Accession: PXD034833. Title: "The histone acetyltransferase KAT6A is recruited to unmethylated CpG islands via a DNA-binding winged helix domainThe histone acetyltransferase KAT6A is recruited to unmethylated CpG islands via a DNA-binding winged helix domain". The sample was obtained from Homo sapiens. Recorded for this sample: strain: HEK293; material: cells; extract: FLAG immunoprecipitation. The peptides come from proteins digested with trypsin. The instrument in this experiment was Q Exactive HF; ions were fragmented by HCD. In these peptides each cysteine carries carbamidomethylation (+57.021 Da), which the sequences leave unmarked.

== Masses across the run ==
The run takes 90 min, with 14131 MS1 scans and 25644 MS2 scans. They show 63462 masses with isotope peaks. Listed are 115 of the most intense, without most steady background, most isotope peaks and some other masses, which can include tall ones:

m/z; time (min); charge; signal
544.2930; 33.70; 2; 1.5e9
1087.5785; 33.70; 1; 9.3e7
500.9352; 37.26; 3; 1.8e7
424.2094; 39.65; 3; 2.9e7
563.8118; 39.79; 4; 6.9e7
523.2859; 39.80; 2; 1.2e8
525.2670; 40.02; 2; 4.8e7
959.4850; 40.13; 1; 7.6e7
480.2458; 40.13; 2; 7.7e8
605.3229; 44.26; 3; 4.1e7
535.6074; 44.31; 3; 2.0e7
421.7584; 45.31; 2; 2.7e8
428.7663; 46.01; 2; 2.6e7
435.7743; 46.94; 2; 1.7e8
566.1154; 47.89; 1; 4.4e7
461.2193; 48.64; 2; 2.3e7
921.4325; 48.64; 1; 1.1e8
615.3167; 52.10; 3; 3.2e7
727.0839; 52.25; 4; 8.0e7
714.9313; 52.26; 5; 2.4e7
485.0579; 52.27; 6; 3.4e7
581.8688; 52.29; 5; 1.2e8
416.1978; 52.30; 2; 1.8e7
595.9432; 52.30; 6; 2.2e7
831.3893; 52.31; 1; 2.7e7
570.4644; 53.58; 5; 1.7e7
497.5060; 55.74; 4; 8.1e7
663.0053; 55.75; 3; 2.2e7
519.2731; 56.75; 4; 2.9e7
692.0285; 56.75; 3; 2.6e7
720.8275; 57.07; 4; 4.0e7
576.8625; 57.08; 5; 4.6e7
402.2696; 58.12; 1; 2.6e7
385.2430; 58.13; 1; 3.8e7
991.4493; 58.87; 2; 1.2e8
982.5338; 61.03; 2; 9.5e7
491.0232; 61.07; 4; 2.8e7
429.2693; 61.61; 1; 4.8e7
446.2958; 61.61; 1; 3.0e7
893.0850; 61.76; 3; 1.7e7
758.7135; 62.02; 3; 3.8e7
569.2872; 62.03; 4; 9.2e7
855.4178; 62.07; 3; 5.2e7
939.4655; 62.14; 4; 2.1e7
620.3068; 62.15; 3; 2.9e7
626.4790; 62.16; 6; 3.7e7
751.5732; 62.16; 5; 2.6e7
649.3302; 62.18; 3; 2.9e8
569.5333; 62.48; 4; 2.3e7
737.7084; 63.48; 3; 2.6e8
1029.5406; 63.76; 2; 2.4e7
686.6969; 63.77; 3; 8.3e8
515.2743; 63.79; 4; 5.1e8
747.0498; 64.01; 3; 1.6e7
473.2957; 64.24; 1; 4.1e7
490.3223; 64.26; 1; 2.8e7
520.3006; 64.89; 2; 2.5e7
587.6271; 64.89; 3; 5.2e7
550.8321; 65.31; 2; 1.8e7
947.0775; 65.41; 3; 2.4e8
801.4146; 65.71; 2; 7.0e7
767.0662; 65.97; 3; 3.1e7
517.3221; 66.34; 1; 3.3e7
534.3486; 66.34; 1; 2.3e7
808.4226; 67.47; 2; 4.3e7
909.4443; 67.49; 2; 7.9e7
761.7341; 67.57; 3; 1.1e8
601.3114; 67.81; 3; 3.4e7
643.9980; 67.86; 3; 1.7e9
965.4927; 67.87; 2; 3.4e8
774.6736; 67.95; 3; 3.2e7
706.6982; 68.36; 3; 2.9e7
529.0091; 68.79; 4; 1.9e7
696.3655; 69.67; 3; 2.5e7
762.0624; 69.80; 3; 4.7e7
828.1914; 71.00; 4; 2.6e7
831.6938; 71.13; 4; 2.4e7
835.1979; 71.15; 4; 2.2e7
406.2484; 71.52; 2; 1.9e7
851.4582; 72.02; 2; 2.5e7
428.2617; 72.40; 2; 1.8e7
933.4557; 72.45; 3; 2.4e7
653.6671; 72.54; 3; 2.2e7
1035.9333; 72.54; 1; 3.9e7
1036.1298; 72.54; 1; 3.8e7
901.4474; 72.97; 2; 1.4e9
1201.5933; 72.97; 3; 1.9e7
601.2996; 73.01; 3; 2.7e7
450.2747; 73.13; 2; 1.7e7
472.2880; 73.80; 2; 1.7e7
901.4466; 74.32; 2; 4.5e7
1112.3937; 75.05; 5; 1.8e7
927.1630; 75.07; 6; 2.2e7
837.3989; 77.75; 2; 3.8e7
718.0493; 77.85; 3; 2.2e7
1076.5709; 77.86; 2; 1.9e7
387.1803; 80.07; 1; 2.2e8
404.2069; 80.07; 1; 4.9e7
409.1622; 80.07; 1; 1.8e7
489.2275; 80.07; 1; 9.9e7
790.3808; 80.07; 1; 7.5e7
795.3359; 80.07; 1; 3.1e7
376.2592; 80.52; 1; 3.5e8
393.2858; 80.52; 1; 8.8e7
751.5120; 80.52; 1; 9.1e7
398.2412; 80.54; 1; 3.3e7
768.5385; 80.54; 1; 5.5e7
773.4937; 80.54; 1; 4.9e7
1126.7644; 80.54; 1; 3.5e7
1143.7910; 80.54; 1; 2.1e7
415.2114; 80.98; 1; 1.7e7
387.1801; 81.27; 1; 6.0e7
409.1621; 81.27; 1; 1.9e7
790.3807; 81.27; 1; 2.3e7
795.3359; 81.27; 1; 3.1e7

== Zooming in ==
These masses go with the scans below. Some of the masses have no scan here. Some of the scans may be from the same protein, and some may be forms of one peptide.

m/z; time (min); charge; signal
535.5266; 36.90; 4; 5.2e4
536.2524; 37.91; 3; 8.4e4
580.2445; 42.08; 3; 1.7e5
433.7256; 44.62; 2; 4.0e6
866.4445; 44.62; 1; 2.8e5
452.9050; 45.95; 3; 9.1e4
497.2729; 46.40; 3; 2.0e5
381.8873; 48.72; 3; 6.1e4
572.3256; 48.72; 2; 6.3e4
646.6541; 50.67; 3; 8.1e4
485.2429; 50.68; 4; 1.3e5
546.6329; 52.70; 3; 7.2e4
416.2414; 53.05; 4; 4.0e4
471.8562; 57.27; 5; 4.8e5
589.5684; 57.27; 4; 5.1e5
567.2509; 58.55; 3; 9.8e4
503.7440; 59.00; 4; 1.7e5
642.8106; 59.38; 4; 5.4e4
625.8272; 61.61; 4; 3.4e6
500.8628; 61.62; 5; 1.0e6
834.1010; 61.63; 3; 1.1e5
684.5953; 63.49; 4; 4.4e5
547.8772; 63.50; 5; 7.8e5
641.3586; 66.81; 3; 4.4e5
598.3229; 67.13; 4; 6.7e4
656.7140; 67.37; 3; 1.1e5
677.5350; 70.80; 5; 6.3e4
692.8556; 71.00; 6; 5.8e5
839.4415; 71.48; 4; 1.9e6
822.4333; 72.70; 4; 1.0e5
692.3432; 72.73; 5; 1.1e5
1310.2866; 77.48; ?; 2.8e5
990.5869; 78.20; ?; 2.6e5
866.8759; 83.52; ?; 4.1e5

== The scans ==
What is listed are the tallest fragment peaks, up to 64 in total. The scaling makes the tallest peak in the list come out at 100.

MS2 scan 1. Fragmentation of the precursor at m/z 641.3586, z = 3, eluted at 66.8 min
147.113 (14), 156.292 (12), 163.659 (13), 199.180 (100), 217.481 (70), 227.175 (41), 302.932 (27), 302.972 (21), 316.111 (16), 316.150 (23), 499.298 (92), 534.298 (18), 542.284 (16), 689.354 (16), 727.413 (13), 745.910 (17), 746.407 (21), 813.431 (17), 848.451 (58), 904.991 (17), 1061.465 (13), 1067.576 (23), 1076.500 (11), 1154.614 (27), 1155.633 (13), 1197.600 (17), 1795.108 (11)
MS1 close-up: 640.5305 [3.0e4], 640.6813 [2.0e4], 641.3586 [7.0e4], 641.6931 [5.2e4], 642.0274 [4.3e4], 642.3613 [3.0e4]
Peptide call: LLADELISPKDIDPVQR
Posterior probability: 90%
Other possibilities: n/a
Annotation:
- a2, 199.18
- b2, 227.18
- internal ADE, 316.11
- y4, 499.30
- y9++, 534.30
- b5, 542.28
- y6, 727.41
- y13-H2O++, 746.41
- y15++, 848.45
- y16++, 904.99
- y9, 1067.58
- y10, 1154.61

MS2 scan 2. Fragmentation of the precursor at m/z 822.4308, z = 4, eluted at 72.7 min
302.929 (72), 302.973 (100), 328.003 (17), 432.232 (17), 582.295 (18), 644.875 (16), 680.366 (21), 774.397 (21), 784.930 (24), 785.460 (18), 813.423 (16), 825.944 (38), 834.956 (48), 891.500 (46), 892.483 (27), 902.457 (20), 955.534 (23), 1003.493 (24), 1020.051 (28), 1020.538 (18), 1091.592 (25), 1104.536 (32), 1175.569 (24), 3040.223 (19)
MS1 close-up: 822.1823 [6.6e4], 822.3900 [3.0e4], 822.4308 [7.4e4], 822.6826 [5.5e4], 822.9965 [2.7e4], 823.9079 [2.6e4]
Peptide call: SREEAARTQQLLLATLQEAATTQENVAWR selected as M+2
Posterior probability: 90%
Other possibilities: n/a
Annotation:
- y3, 432.23
- b18+++, 680.37
- y6, 774.40
- b15-H2O++, 825.94
- b15++, 834.96
- b16++, 891.50
- y7, 902.46
- b17++, 955.53
- y8, 1003.49
- b18++, 1020.05
- y9, 1104.54
- y10, 1175.57

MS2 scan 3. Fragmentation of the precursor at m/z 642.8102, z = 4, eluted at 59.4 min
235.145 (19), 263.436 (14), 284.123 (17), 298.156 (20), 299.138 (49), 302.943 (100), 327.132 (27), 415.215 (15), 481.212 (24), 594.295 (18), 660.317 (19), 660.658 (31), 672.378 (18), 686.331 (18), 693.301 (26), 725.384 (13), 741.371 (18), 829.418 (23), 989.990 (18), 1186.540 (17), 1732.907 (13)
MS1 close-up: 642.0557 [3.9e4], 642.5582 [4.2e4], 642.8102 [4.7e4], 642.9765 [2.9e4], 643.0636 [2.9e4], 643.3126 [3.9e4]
Peptide call: YYYVPADFVEYEKNNPGSQKR selected as M+1
Posterior probability: 60%
Other possibilities: n/a
Annotation:
- internal PAD, 284.12
- a2, 299.14
- b2, 327.13
- y17+++, 660.32
- y6, 672.38
- b5, 686.33
- y17++, 989.99

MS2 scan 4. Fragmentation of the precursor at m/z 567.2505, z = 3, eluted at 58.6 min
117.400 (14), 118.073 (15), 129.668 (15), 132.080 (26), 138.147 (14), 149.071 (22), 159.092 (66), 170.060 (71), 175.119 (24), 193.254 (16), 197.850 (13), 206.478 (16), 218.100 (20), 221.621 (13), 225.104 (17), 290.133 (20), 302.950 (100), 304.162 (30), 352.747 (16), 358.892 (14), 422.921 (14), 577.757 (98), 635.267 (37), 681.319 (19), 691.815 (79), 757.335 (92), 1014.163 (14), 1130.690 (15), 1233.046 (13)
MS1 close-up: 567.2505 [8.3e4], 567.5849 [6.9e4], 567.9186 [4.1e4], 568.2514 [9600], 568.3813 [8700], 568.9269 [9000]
Peptide call: WMIDSRDDFTEER
Posterior probability: 99%
Other possibilities: n/a
Annotation:
- immonium W, 159.09
- y1, 175.12
- a2, 290.13
- y2, 304.16
- y9++, 577.76
- y10++, 635.27
- y5, 681.32
- y11++, 691.82
- y12++, 757.34

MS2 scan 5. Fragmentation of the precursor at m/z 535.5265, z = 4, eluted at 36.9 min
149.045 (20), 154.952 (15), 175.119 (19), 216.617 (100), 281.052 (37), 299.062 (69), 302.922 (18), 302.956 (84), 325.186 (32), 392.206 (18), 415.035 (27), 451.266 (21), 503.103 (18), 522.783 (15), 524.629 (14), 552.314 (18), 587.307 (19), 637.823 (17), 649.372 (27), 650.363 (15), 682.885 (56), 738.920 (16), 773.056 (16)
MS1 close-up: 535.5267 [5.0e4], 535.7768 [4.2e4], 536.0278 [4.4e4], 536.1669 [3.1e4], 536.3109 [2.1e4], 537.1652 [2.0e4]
Peptide call: VKREPAEPHETSEPTYLR
Posterior probability: 90%
Other possibilities: n/a
Annotation:
- y1, 175.12
- y5++, 325.19
- y3, 451.27
- b9++, 522.78
- y4, 552.31
- b10++, 587.31
- b11++, 637.82
- y5, 649.37

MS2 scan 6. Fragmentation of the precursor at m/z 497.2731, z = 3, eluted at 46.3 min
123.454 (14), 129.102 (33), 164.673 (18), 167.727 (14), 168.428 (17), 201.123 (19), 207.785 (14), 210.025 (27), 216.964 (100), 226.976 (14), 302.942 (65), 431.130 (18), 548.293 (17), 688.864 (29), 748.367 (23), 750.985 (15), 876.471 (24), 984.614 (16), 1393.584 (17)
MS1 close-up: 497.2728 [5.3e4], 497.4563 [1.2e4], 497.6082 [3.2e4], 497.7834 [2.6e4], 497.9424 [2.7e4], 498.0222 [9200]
Peptide call: LSDKGLKAELMER
Posterior probability: 90%
Other possibilities: n/a
Annotation:
- b2, 201.12
- y4, 548.29
- y12++, 688.86
- y6, 748.37
- y7, 876.47

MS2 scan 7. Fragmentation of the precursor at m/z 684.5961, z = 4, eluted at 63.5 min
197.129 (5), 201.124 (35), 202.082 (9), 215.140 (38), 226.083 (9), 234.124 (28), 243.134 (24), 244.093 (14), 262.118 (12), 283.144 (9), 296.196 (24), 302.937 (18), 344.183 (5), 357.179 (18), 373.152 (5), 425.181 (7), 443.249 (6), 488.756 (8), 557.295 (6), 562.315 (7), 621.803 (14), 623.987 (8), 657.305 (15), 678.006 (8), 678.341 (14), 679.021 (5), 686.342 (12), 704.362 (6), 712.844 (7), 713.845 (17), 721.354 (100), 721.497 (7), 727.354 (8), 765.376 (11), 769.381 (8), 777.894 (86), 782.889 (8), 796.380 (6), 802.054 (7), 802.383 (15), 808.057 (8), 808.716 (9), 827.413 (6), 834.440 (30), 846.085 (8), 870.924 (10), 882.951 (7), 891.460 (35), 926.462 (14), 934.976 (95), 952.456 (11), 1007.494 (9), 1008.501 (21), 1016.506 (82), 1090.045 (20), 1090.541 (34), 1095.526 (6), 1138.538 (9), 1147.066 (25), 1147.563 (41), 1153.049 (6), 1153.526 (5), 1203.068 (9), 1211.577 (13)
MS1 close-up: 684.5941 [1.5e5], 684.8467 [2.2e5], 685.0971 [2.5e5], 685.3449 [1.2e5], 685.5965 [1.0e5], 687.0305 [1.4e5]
Peptide call: VTLENFYSNLIAQHEEREMRQK
Posterior probability: 99%
Other possibilities: n/a
Annotation:
- internal TL-H2O, 197.13
- b2, 201.12
- internal SN, 202.08
- internal TL, 215.14
- internal EN-H2O, 226.08
- internal NF-CO, 234.12
- internal LE, 243.13
- internal EN, 244.09
- internal NF, 262.12
- b3-H2O, 296.20
- internal TLE, 344.18
- internal LEN, 357.18
- internal NFY, 425.18
- b4, 443.25
- y7++, 488.76
- b5, 557.30
- y4, 562.32
- y9++, 621.80
- y16+++, 678.01
- y16+++ 13C, 678.34
- b6, 704.36
- y11-NH3++, 712.84
- y11++, 721.35
- y12-NH3++, 769.38
- y12++, 777.89
- y19+++, 808.06
- y13++, 834.44
- y14-NH3++, 882.95
- y14++, 891.46
- y15-NH3++, 926.46
- y15++, 934.98
- y16-H2O++, 1007.49
- y16++, 1016.51
- y17++, 1090.05
- y17++ 13C, 1090.54
- y18-NH3++, 1138.54
- y18++, 1147.07
- y18++ 13C, 1147.56
- b19++, 1153.05
- y19-NH3++, 1203.07
- y19++, 1211.58

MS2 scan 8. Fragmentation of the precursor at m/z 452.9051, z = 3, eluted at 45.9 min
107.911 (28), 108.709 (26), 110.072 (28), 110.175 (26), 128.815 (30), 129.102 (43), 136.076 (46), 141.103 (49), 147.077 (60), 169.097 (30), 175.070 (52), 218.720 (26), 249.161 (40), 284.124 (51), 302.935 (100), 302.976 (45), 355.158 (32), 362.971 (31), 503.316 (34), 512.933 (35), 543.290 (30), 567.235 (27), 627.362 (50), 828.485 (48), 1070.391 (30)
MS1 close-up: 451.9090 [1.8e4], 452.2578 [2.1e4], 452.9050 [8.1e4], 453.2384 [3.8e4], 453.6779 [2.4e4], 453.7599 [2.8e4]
Peptide call: SSPADAPDIDKLK
Posterior probability: 90%
Other possibilities: n/a
Annotation:
- y1-H2O, 129.10
- a2, 147.08
- b2, 175.07
- internal PAD, 284.12
- internal PADA, 355.16
- y4, 503.32
- y10++, 543.29
- y7, 828.49

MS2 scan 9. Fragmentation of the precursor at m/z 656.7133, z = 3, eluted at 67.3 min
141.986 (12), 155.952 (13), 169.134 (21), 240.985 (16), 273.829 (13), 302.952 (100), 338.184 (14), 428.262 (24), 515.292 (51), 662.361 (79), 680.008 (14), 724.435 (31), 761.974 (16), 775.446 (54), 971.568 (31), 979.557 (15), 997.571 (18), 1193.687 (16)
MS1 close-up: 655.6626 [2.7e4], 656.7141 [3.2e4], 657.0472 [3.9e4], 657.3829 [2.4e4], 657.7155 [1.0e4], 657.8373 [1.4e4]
Peptide call: KGLPLGSAVSSPVLFSPVGR
Posterior probability: 90%
Other possibilities: n/a
Annotation:
- y4, 428.26
- y5, 515.29
- y6, 662.36
- b8, 724.44
- y7, 775.45
- y9, 971.57
- b11-H2O, 979.56
- b11, 997.57
- b13, 1193.69

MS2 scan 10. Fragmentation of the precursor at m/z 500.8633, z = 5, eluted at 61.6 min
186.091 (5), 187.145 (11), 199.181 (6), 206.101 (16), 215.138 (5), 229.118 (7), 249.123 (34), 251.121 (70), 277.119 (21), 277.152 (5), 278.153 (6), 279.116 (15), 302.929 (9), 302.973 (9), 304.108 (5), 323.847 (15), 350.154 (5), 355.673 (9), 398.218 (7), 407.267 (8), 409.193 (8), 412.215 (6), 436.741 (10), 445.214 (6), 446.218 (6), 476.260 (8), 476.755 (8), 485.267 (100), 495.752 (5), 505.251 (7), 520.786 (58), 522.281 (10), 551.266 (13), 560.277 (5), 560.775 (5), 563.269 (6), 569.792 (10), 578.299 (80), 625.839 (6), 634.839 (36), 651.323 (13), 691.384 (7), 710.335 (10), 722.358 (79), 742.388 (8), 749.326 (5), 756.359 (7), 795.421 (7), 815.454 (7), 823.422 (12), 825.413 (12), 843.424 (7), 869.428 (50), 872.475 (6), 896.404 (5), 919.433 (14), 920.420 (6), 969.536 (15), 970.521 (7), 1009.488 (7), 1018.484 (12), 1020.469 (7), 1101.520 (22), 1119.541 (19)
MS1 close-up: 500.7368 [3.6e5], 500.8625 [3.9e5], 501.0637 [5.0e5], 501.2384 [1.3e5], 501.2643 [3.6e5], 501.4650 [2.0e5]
Peptide call: FETSKYYVTIIDAPGHRDFIK
Posterior probability: 99%
Other possibilities: n/a
Annotation:
- internal TI-CO, 187.15
- internal TI, 215.14
- internal ID, 229.12
- a2, 249.12
- b2, 277.12
- y8+++, 323.85
- y3, 407.27
- y7++, 436.74
- y8-H2O++, 476.26
- y8-NH3++, 476.76
- y8++, 485.27
- y9++, 520.79
- b9-H2O++, 551.27
- b9++, 560.28
- b9++ 13C, 560.78
- internal PGHRD, 563.27
- y10-NH3++, 569.79
- y10++, 578.30
- y11-H2O++, 625.84
- y11++, 634.84
- y12++, 691.38
- internal PGHRDF, 710.34
- b12-NH3++, 722.36
- b6, 756.36
- y6, 815.45
- b15++, 843.42
- y7, 872.48
- b7, 919.43
- y8, 969.54
- b8, 1018.48
- b9-H2O, 1101.52
- b9, 1119.54
Likely interfering peptide: MFAEIMMK (2+, m/z 500.74): y2 278.15, b2 279.12, b3 350.15, y3 409.19, y4 522.28, y5 651.32, y7 869.43

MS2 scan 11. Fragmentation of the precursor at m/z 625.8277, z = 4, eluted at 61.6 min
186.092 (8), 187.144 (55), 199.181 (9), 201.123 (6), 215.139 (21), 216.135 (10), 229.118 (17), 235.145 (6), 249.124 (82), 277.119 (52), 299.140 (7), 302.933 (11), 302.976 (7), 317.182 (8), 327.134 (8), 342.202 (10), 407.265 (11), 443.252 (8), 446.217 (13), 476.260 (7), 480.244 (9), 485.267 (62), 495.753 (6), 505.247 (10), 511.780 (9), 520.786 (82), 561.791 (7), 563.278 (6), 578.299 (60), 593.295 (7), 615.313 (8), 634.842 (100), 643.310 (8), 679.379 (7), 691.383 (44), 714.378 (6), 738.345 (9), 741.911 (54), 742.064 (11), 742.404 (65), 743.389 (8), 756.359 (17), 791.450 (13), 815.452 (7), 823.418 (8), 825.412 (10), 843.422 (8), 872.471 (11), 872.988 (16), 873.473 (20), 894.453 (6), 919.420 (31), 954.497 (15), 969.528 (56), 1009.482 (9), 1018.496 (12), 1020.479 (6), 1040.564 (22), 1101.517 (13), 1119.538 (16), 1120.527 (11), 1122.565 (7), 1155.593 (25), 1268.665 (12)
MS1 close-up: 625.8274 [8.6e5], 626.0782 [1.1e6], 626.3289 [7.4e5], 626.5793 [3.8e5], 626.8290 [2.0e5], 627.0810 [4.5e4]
The same neutral mass as scan 10, at another charge and at about the same time. Shared peaks include scan 10's y6, y7, y8, y8++, y9++, y10++, y11++ and y12++.
Peptide call: FETSKYYVTIIDAPGHRDFIK
Posterior probability: 99%
Other possibilities: n/a
Annotation:
- internal TI-CO, 187.14
- internal VT, 201.12
- internal TI, 215.14
- internal SK, 216.14
- internal ID, 229.12
- a2, 249.12
- b2, 277.12
- internal YY-CO, 299.14
- internal TSK, 317.18
- internal YY, 327.13
- internal IID, 342.20
- y3, 407.27
- internal TIID, 443.25
- y8-H2O++, 476.26
- internal TSKY, 480.24
- y8++, 485.27
- y9-H2O++, 511.78
- y9++, 520.79
- y10++, 578.30
- b5, 593.30
- y11++, 634.84
- y17+++, 679.38
- y12++, 691.38
- b6-H2O, 738.35
- y13++, 741.91
- y19+++, 742.06
- b6, 756.36
- y14++, 791.45
- y6, 815.45
- b15++, 843.42
- y7, 872.47
- b7, 919.42
- y16++, 954.50
- y8, 969.53
- b8, 1018.50
- y9, 1040.56
- b9-H2O, 1101.52
- b9, 1119.54
- y10, 1155.59
- y11, 1268.67

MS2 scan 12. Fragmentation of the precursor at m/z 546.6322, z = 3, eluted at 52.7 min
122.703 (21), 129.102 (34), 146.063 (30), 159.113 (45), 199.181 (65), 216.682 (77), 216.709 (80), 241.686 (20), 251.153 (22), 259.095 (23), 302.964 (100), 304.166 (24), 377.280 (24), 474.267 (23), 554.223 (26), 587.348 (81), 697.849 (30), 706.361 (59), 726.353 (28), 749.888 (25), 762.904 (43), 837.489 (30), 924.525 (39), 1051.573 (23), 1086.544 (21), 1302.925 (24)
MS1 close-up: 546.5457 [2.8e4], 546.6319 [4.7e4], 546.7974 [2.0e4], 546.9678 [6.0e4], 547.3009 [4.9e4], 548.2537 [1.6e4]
Peptide call: ILEETQSHLIAVER
Posterior probability: 99%
Other possibilities: n/a
Annotation:
- a2, 199.18
- y4, 474.27
- y5, 587.35
- y12-NH3++, 697.85
- y12++, 706.36
- y13++, 762.90
- y7, 837.49
- y8, 924.53

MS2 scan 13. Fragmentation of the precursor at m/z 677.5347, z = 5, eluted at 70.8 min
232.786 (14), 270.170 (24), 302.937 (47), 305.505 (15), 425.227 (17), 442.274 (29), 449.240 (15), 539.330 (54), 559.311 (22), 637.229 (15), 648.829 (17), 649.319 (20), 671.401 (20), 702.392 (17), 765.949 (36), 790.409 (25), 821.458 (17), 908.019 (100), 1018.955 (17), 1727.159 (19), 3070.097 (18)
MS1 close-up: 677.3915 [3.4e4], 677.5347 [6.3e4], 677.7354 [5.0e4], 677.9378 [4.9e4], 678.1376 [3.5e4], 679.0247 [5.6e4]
Peptide call: FLKSGDAAIVDMVPGKPMCVESFSDYPPLGR
Posterior probability: 60%
Other possibilities: n/a
Annotation:
- y5++, 270.17
- y4, 442.27
- y5, 539.33
- y6, 702.39
- b8, 790.41

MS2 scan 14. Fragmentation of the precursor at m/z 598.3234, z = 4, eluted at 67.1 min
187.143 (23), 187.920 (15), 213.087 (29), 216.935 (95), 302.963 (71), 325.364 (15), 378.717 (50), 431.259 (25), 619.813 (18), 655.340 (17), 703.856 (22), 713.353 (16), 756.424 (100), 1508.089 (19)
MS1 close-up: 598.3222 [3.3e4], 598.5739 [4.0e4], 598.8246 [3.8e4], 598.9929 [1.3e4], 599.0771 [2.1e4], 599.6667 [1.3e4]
Peptide call: KNTDKNYLNFVSPLPDIVGQK
Posterior probability: 60%
Other possibilities: n/a
Annotation:
- internal PD, 213.09
- y7++, 378.72
- y4, 431.26
- b10++, 619.81
- b12-H2O++, 703.86
- y7, 756.42

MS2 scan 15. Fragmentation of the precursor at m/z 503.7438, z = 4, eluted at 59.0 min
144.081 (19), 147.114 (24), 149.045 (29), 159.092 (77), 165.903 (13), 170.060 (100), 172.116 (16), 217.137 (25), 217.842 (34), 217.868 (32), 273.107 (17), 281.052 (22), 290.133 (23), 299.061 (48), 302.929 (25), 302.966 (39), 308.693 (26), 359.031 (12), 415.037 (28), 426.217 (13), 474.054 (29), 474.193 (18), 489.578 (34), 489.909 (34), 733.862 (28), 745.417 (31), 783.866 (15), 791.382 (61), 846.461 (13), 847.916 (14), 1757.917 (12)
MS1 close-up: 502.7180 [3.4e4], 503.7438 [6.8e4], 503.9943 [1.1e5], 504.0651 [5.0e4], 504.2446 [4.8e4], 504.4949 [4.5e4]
Against scan 4, the neutral mass is about 312.22 Da heavier. Shifted by that mass, divided by the ion's charge: scan 4's y9++ to 733.86 (y12++ here), y10++ to 791.38 (y13++ here), y11++ to 847.92 (y14++ here).
Peptide call: WMIDSRDDFTEERLAK
Posterior probability: 90%
Other possibilities: n/a
Annotation:
- y1, 147.11
- immonium W, 159.09
- a2, 290.13
- y5++, 308.69
- internal DSRD, 474.19
- y12+++, 489.58
- y12+++ 13C, 489.91
- y12++, 733.86
- y6, 745.42
- y13++, 791.38
- y7, 846.46
- y14++, 847.92

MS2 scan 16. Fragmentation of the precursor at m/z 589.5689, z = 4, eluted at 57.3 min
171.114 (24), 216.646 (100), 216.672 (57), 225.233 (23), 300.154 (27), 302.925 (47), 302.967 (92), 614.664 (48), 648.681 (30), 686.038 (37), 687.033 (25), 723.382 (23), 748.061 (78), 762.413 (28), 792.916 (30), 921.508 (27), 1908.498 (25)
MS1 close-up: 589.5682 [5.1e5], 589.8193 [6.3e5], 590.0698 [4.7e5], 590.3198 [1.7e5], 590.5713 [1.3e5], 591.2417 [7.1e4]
Peptide call: LGELTGTVKESLHEVSKSDLGR
Posterior probability: 90%
Other possibilities: n/a
Annotation:
- b2, 171.11
- b3, 300.15
- y17+++, 614.66
- y19+++, 686.04
- y21+++, 748.06
- y7, 762.41
- y14++, 792.92
- y17++, 921.51

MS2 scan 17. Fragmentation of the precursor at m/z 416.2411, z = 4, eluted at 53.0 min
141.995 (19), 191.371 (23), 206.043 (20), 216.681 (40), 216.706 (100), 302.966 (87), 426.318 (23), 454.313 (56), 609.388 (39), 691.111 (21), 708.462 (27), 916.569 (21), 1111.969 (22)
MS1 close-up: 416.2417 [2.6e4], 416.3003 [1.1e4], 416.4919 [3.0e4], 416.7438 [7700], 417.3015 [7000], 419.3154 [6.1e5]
Peptide call: ARLLVGNDDVHIIAR
Posterior probability: 60%
Other possibilities: n/a
Annotation:
- a4, 426.32
- b4, 454.31
- y5, 609.39
- y6, 708.46

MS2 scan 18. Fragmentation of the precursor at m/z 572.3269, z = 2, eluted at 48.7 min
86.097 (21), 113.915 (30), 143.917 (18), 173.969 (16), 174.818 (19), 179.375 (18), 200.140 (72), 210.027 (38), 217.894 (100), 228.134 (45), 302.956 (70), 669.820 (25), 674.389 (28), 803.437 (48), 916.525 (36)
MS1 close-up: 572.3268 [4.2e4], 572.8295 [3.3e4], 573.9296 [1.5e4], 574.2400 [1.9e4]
Peptide call: NLLESLKGNR
Posterior probability: 90%
Other possibilities: n/a
Annotation:
- immonium L/I, 86.10
- a2, 200.14
- b2, 228.13
- y6, 674.39
- y7, 803.44
- y8, 916.53

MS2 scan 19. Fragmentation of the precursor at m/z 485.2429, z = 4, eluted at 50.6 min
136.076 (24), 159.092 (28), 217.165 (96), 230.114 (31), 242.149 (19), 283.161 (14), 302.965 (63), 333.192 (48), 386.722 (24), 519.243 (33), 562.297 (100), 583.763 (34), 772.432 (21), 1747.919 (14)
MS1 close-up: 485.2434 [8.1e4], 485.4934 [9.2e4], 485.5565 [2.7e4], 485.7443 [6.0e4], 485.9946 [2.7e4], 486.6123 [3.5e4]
Peptide call: IQHGWKDGDEPLTQWK
Posterior probability: 90%
Other possibilities: n/a
Annotation:
- immonium W, 159.09
- internal TQ, 230.11
- b2, 242.15
- y2, 333.19
- y6++, 386.72
- b9++, 519.24
- y4, 562.30
- b10++, 583.76
- y6, 772.43

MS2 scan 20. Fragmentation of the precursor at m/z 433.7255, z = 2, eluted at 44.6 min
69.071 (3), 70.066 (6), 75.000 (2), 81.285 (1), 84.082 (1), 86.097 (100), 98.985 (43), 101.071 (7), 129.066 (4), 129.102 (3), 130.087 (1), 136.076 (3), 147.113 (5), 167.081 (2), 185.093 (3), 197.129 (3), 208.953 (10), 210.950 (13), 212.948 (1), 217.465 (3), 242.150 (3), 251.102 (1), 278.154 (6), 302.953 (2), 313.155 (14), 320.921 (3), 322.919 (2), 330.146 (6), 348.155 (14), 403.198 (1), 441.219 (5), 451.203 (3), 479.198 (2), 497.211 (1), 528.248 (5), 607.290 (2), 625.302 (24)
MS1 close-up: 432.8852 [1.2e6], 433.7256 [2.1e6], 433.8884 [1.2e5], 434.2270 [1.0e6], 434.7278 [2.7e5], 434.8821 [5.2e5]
Peptide call: GAIPSYMK
Posterior probability: 99%
Other possibilities: n/a
Annotation:
- immonium P, 70.07
- immonium K-NH3, 84.08
- immonium L/I, 86.10
- a2, 101.07
- b2, 129.07
- y1-H2O, 129.10
- y1-NH3, 130.09
- immonium Y, 136.08
- y1, 147.11
- internal PS-H2O, 167.08
- internal PS, 185.09
- b3, 242.15
- internal SY, 251.10
- y2, 278.15
- y5++, 313.16
- internal PSY-H2O, 330.15
- internal PSY, 348.16
- y3, 441.22
- internal PSYM, 479.20
- y4, 528.25
- y5-H2O, 607.29
- y5, 625.30

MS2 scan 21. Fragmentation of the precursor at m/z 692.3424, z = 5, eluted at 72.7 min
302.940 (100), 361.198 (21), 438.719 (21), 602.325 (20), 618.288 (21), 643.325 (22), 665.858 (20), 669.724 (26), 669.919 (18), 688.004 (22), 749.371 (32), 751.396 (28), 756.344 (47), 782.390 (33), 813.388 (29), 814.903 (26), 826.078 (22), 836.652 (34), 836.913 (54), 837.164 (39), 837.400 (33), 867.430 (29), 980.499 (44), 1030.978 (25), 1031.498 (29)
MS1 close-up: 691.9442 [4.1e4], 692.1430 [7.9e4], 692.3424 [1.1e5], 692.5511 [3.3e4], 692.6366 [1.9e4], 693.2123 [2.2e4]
Peptide call: ISDTHLAEIMVGKAVEHIFETEEGSKNEWR selected as M+2
Posterior probability: 85%
Other possibilities: n/a
Annotation:
- y2, 361.20
- y7++, 438.72
- y10++, 618.29
- y19+++, 749.37
- y12++, 756.34
- y20+++, 782.39
- y21+++, 826.08
- b8, 867.43
- b9, 980.50
- y17++, 1030.98

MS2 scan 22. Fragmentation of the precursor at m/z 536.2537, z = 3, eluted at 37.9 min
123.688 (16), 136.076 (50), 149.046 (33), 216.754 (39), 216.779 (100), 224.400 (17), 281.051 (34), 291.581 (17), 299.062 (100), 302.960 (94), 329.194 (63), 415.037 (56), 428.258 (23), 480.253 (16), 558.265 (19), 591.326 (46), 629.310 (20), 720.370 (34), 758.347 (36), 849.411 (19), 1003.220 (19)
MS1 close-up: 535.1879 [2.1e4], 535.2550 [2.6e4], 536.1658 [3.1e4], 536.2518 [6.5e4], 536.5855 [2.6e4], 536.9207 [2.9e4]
Peptide call: GRGTGEAEEEYVGPR
Posterior probability: 99%
Other possibilities: n/a
Annotation:
- immonium Y, 136.08
- y3, 329.19
- y4, 428.26
- b6, 558.27
- y5, 591.33
- b7, 629.31
- y6, 720.37
- b8, 758.35
- y7, 849.41

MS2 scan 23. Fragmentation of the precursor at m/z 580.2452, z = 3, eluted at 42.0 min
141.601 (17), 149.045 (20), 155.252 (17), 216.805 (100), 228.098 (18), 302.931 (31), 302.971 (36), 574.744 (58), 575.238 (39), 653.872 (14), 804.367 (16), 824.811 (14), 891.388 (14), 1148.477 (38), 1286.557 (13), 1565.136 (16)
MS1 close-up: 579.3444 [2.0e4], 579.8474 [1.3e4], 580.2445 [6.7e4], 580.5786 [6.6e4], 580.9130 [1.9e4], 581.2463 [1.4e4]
Peptide call: [Acetyl]-AMTGSTPCSSMSNHTK
Posterior probability: 60%
Other possibilities: n/a
Annotation:
- y10++, 574.74
- y7, 804.37
- y8, 891.39
- y10, 1148.48

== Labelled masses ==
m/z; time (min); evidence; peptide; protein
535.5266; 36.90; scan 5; VKREPAEPHETSEPTYLR; TET2
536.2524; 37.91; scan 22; GRGTGEAEEEYVGPR; BYSL
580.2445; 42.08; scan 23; [Acetyl]-AMTGSTPCSSMSNHTK (uncertain); STK38, if the peptide is right
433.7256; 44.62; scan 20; GAIPSYMK; STK38
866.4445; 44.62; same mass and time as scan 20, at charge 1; GAIPSYMK; STK38
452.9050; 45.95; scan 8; SSPADAPDIDKLK; TTC28
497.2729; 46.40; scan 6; LSDKGLKAELMER; HNRNPU
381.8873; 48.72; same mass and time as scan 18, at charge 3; NLLESLKGNR; MTPAP
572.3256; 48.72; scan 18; NLLESLKGNR; MTPAP
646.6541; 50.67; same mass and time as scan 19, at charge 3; IQHGWKDGDEPLTQWK; SPIN3
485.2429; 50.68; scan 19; IQHGWKDGDEPLTQWK; SPIN3
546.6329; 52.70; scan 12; ILEETQSHLIAVER; TTC28
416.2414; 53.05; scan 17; ARLLVGNDDVHIIAR (uncertain); HUWE1, if the peptide is right
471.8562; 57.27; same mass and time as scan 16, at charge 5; LGELTGTVKESLHEVSKSDLGR; TIMM44
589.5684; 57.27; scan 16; LGELTGTVKESLHEVSKSDLGR; TIMM44
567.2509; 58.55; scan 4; WMIDSRDDFTEER; SDHB
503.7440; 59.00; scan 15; WMIDSRDDFTEERLAK; SDHB
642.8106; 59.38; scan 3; YYYVPADFVEYEKNNPGSQKR selected as M+1 (uncertain); PHKB, if the peptide is right
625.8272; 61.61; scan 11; FETSKYYVTIIDAPGHRDFIK; EEF1A1 (or a close relative)
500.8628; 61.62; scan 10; FETSKYYVTIIDAPGHRDFIK; EEF1A1 (or a close relative)
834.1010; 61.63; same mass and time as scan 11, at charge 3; FETSKYYVTIIDAPGHRDFIK; EEF1A1 (or a close relative)
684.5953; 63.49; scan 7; VTLENFYSNLIAQHEEREMRQK; STK38
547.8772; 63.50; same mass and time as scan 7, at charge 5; VTLENFYSNLIAQHEEREMRQK; STK38
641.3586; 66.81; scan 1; LLADELISPKDIDPVQR; PHKB
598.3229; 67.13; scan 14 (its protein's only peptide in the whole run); KNTDKNYLNFVSPLPDIVGQK (uncertain); ZNF281, if the peptide is right (rests on one peptide)
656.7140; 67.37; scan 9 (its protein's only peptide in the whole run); KGLPLGSAVSSPVLFSPVGR; NUP133 (rests on one peptide)
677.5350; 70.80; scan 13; FLKSGDAAIVDMVPGKPMCVESFSDYPPLGR (uncertain); EEF1A1 (or a close relative), if the peptide is right
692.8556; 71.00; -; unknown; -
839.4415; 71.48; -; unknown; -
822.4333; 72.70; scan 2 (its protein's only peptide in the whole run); SREEAARTQQLLLATLQEAATTQENVAWR selected as M+2; UQCC3 (rests on one peptide)
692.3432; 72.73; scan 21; ISDTHLAEIMVGKAVEHIFETEEGSKNEWR selected as M+2; SPIN3
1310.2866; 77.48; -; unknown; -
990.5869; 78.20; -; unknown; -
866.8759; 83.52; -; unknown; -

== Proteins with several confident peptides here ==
- Scans 4 and 15: 2 peptides of Succinate dehydrogenase [ubiquinone] iron-sulfur subunit, mitochondrial (SDHB, P21912). These scans cover residues 218-233 of its 280 residues.
- Scans 7 and 20: 2 peptides of Serine/threonine-protein kinase 38 (STK38, Q15208). These scans cover residues 25-46 and 455-462 of its 465 residues. Scan 23 may belong here too.
- Scans 8 and 12: 2 peptides of Tetratricopeptide repeat protein 28 (TTC28, Q96AY4). These scans cover residues 2166-2179 and 2334-2346 of its 2481 residues.
- Scans 19 and 21: 2 peptides of Spindlin-3 (SPIN3, Q5JUX0). These scans cover residues 54-69 and 119-148 of its 258 residues.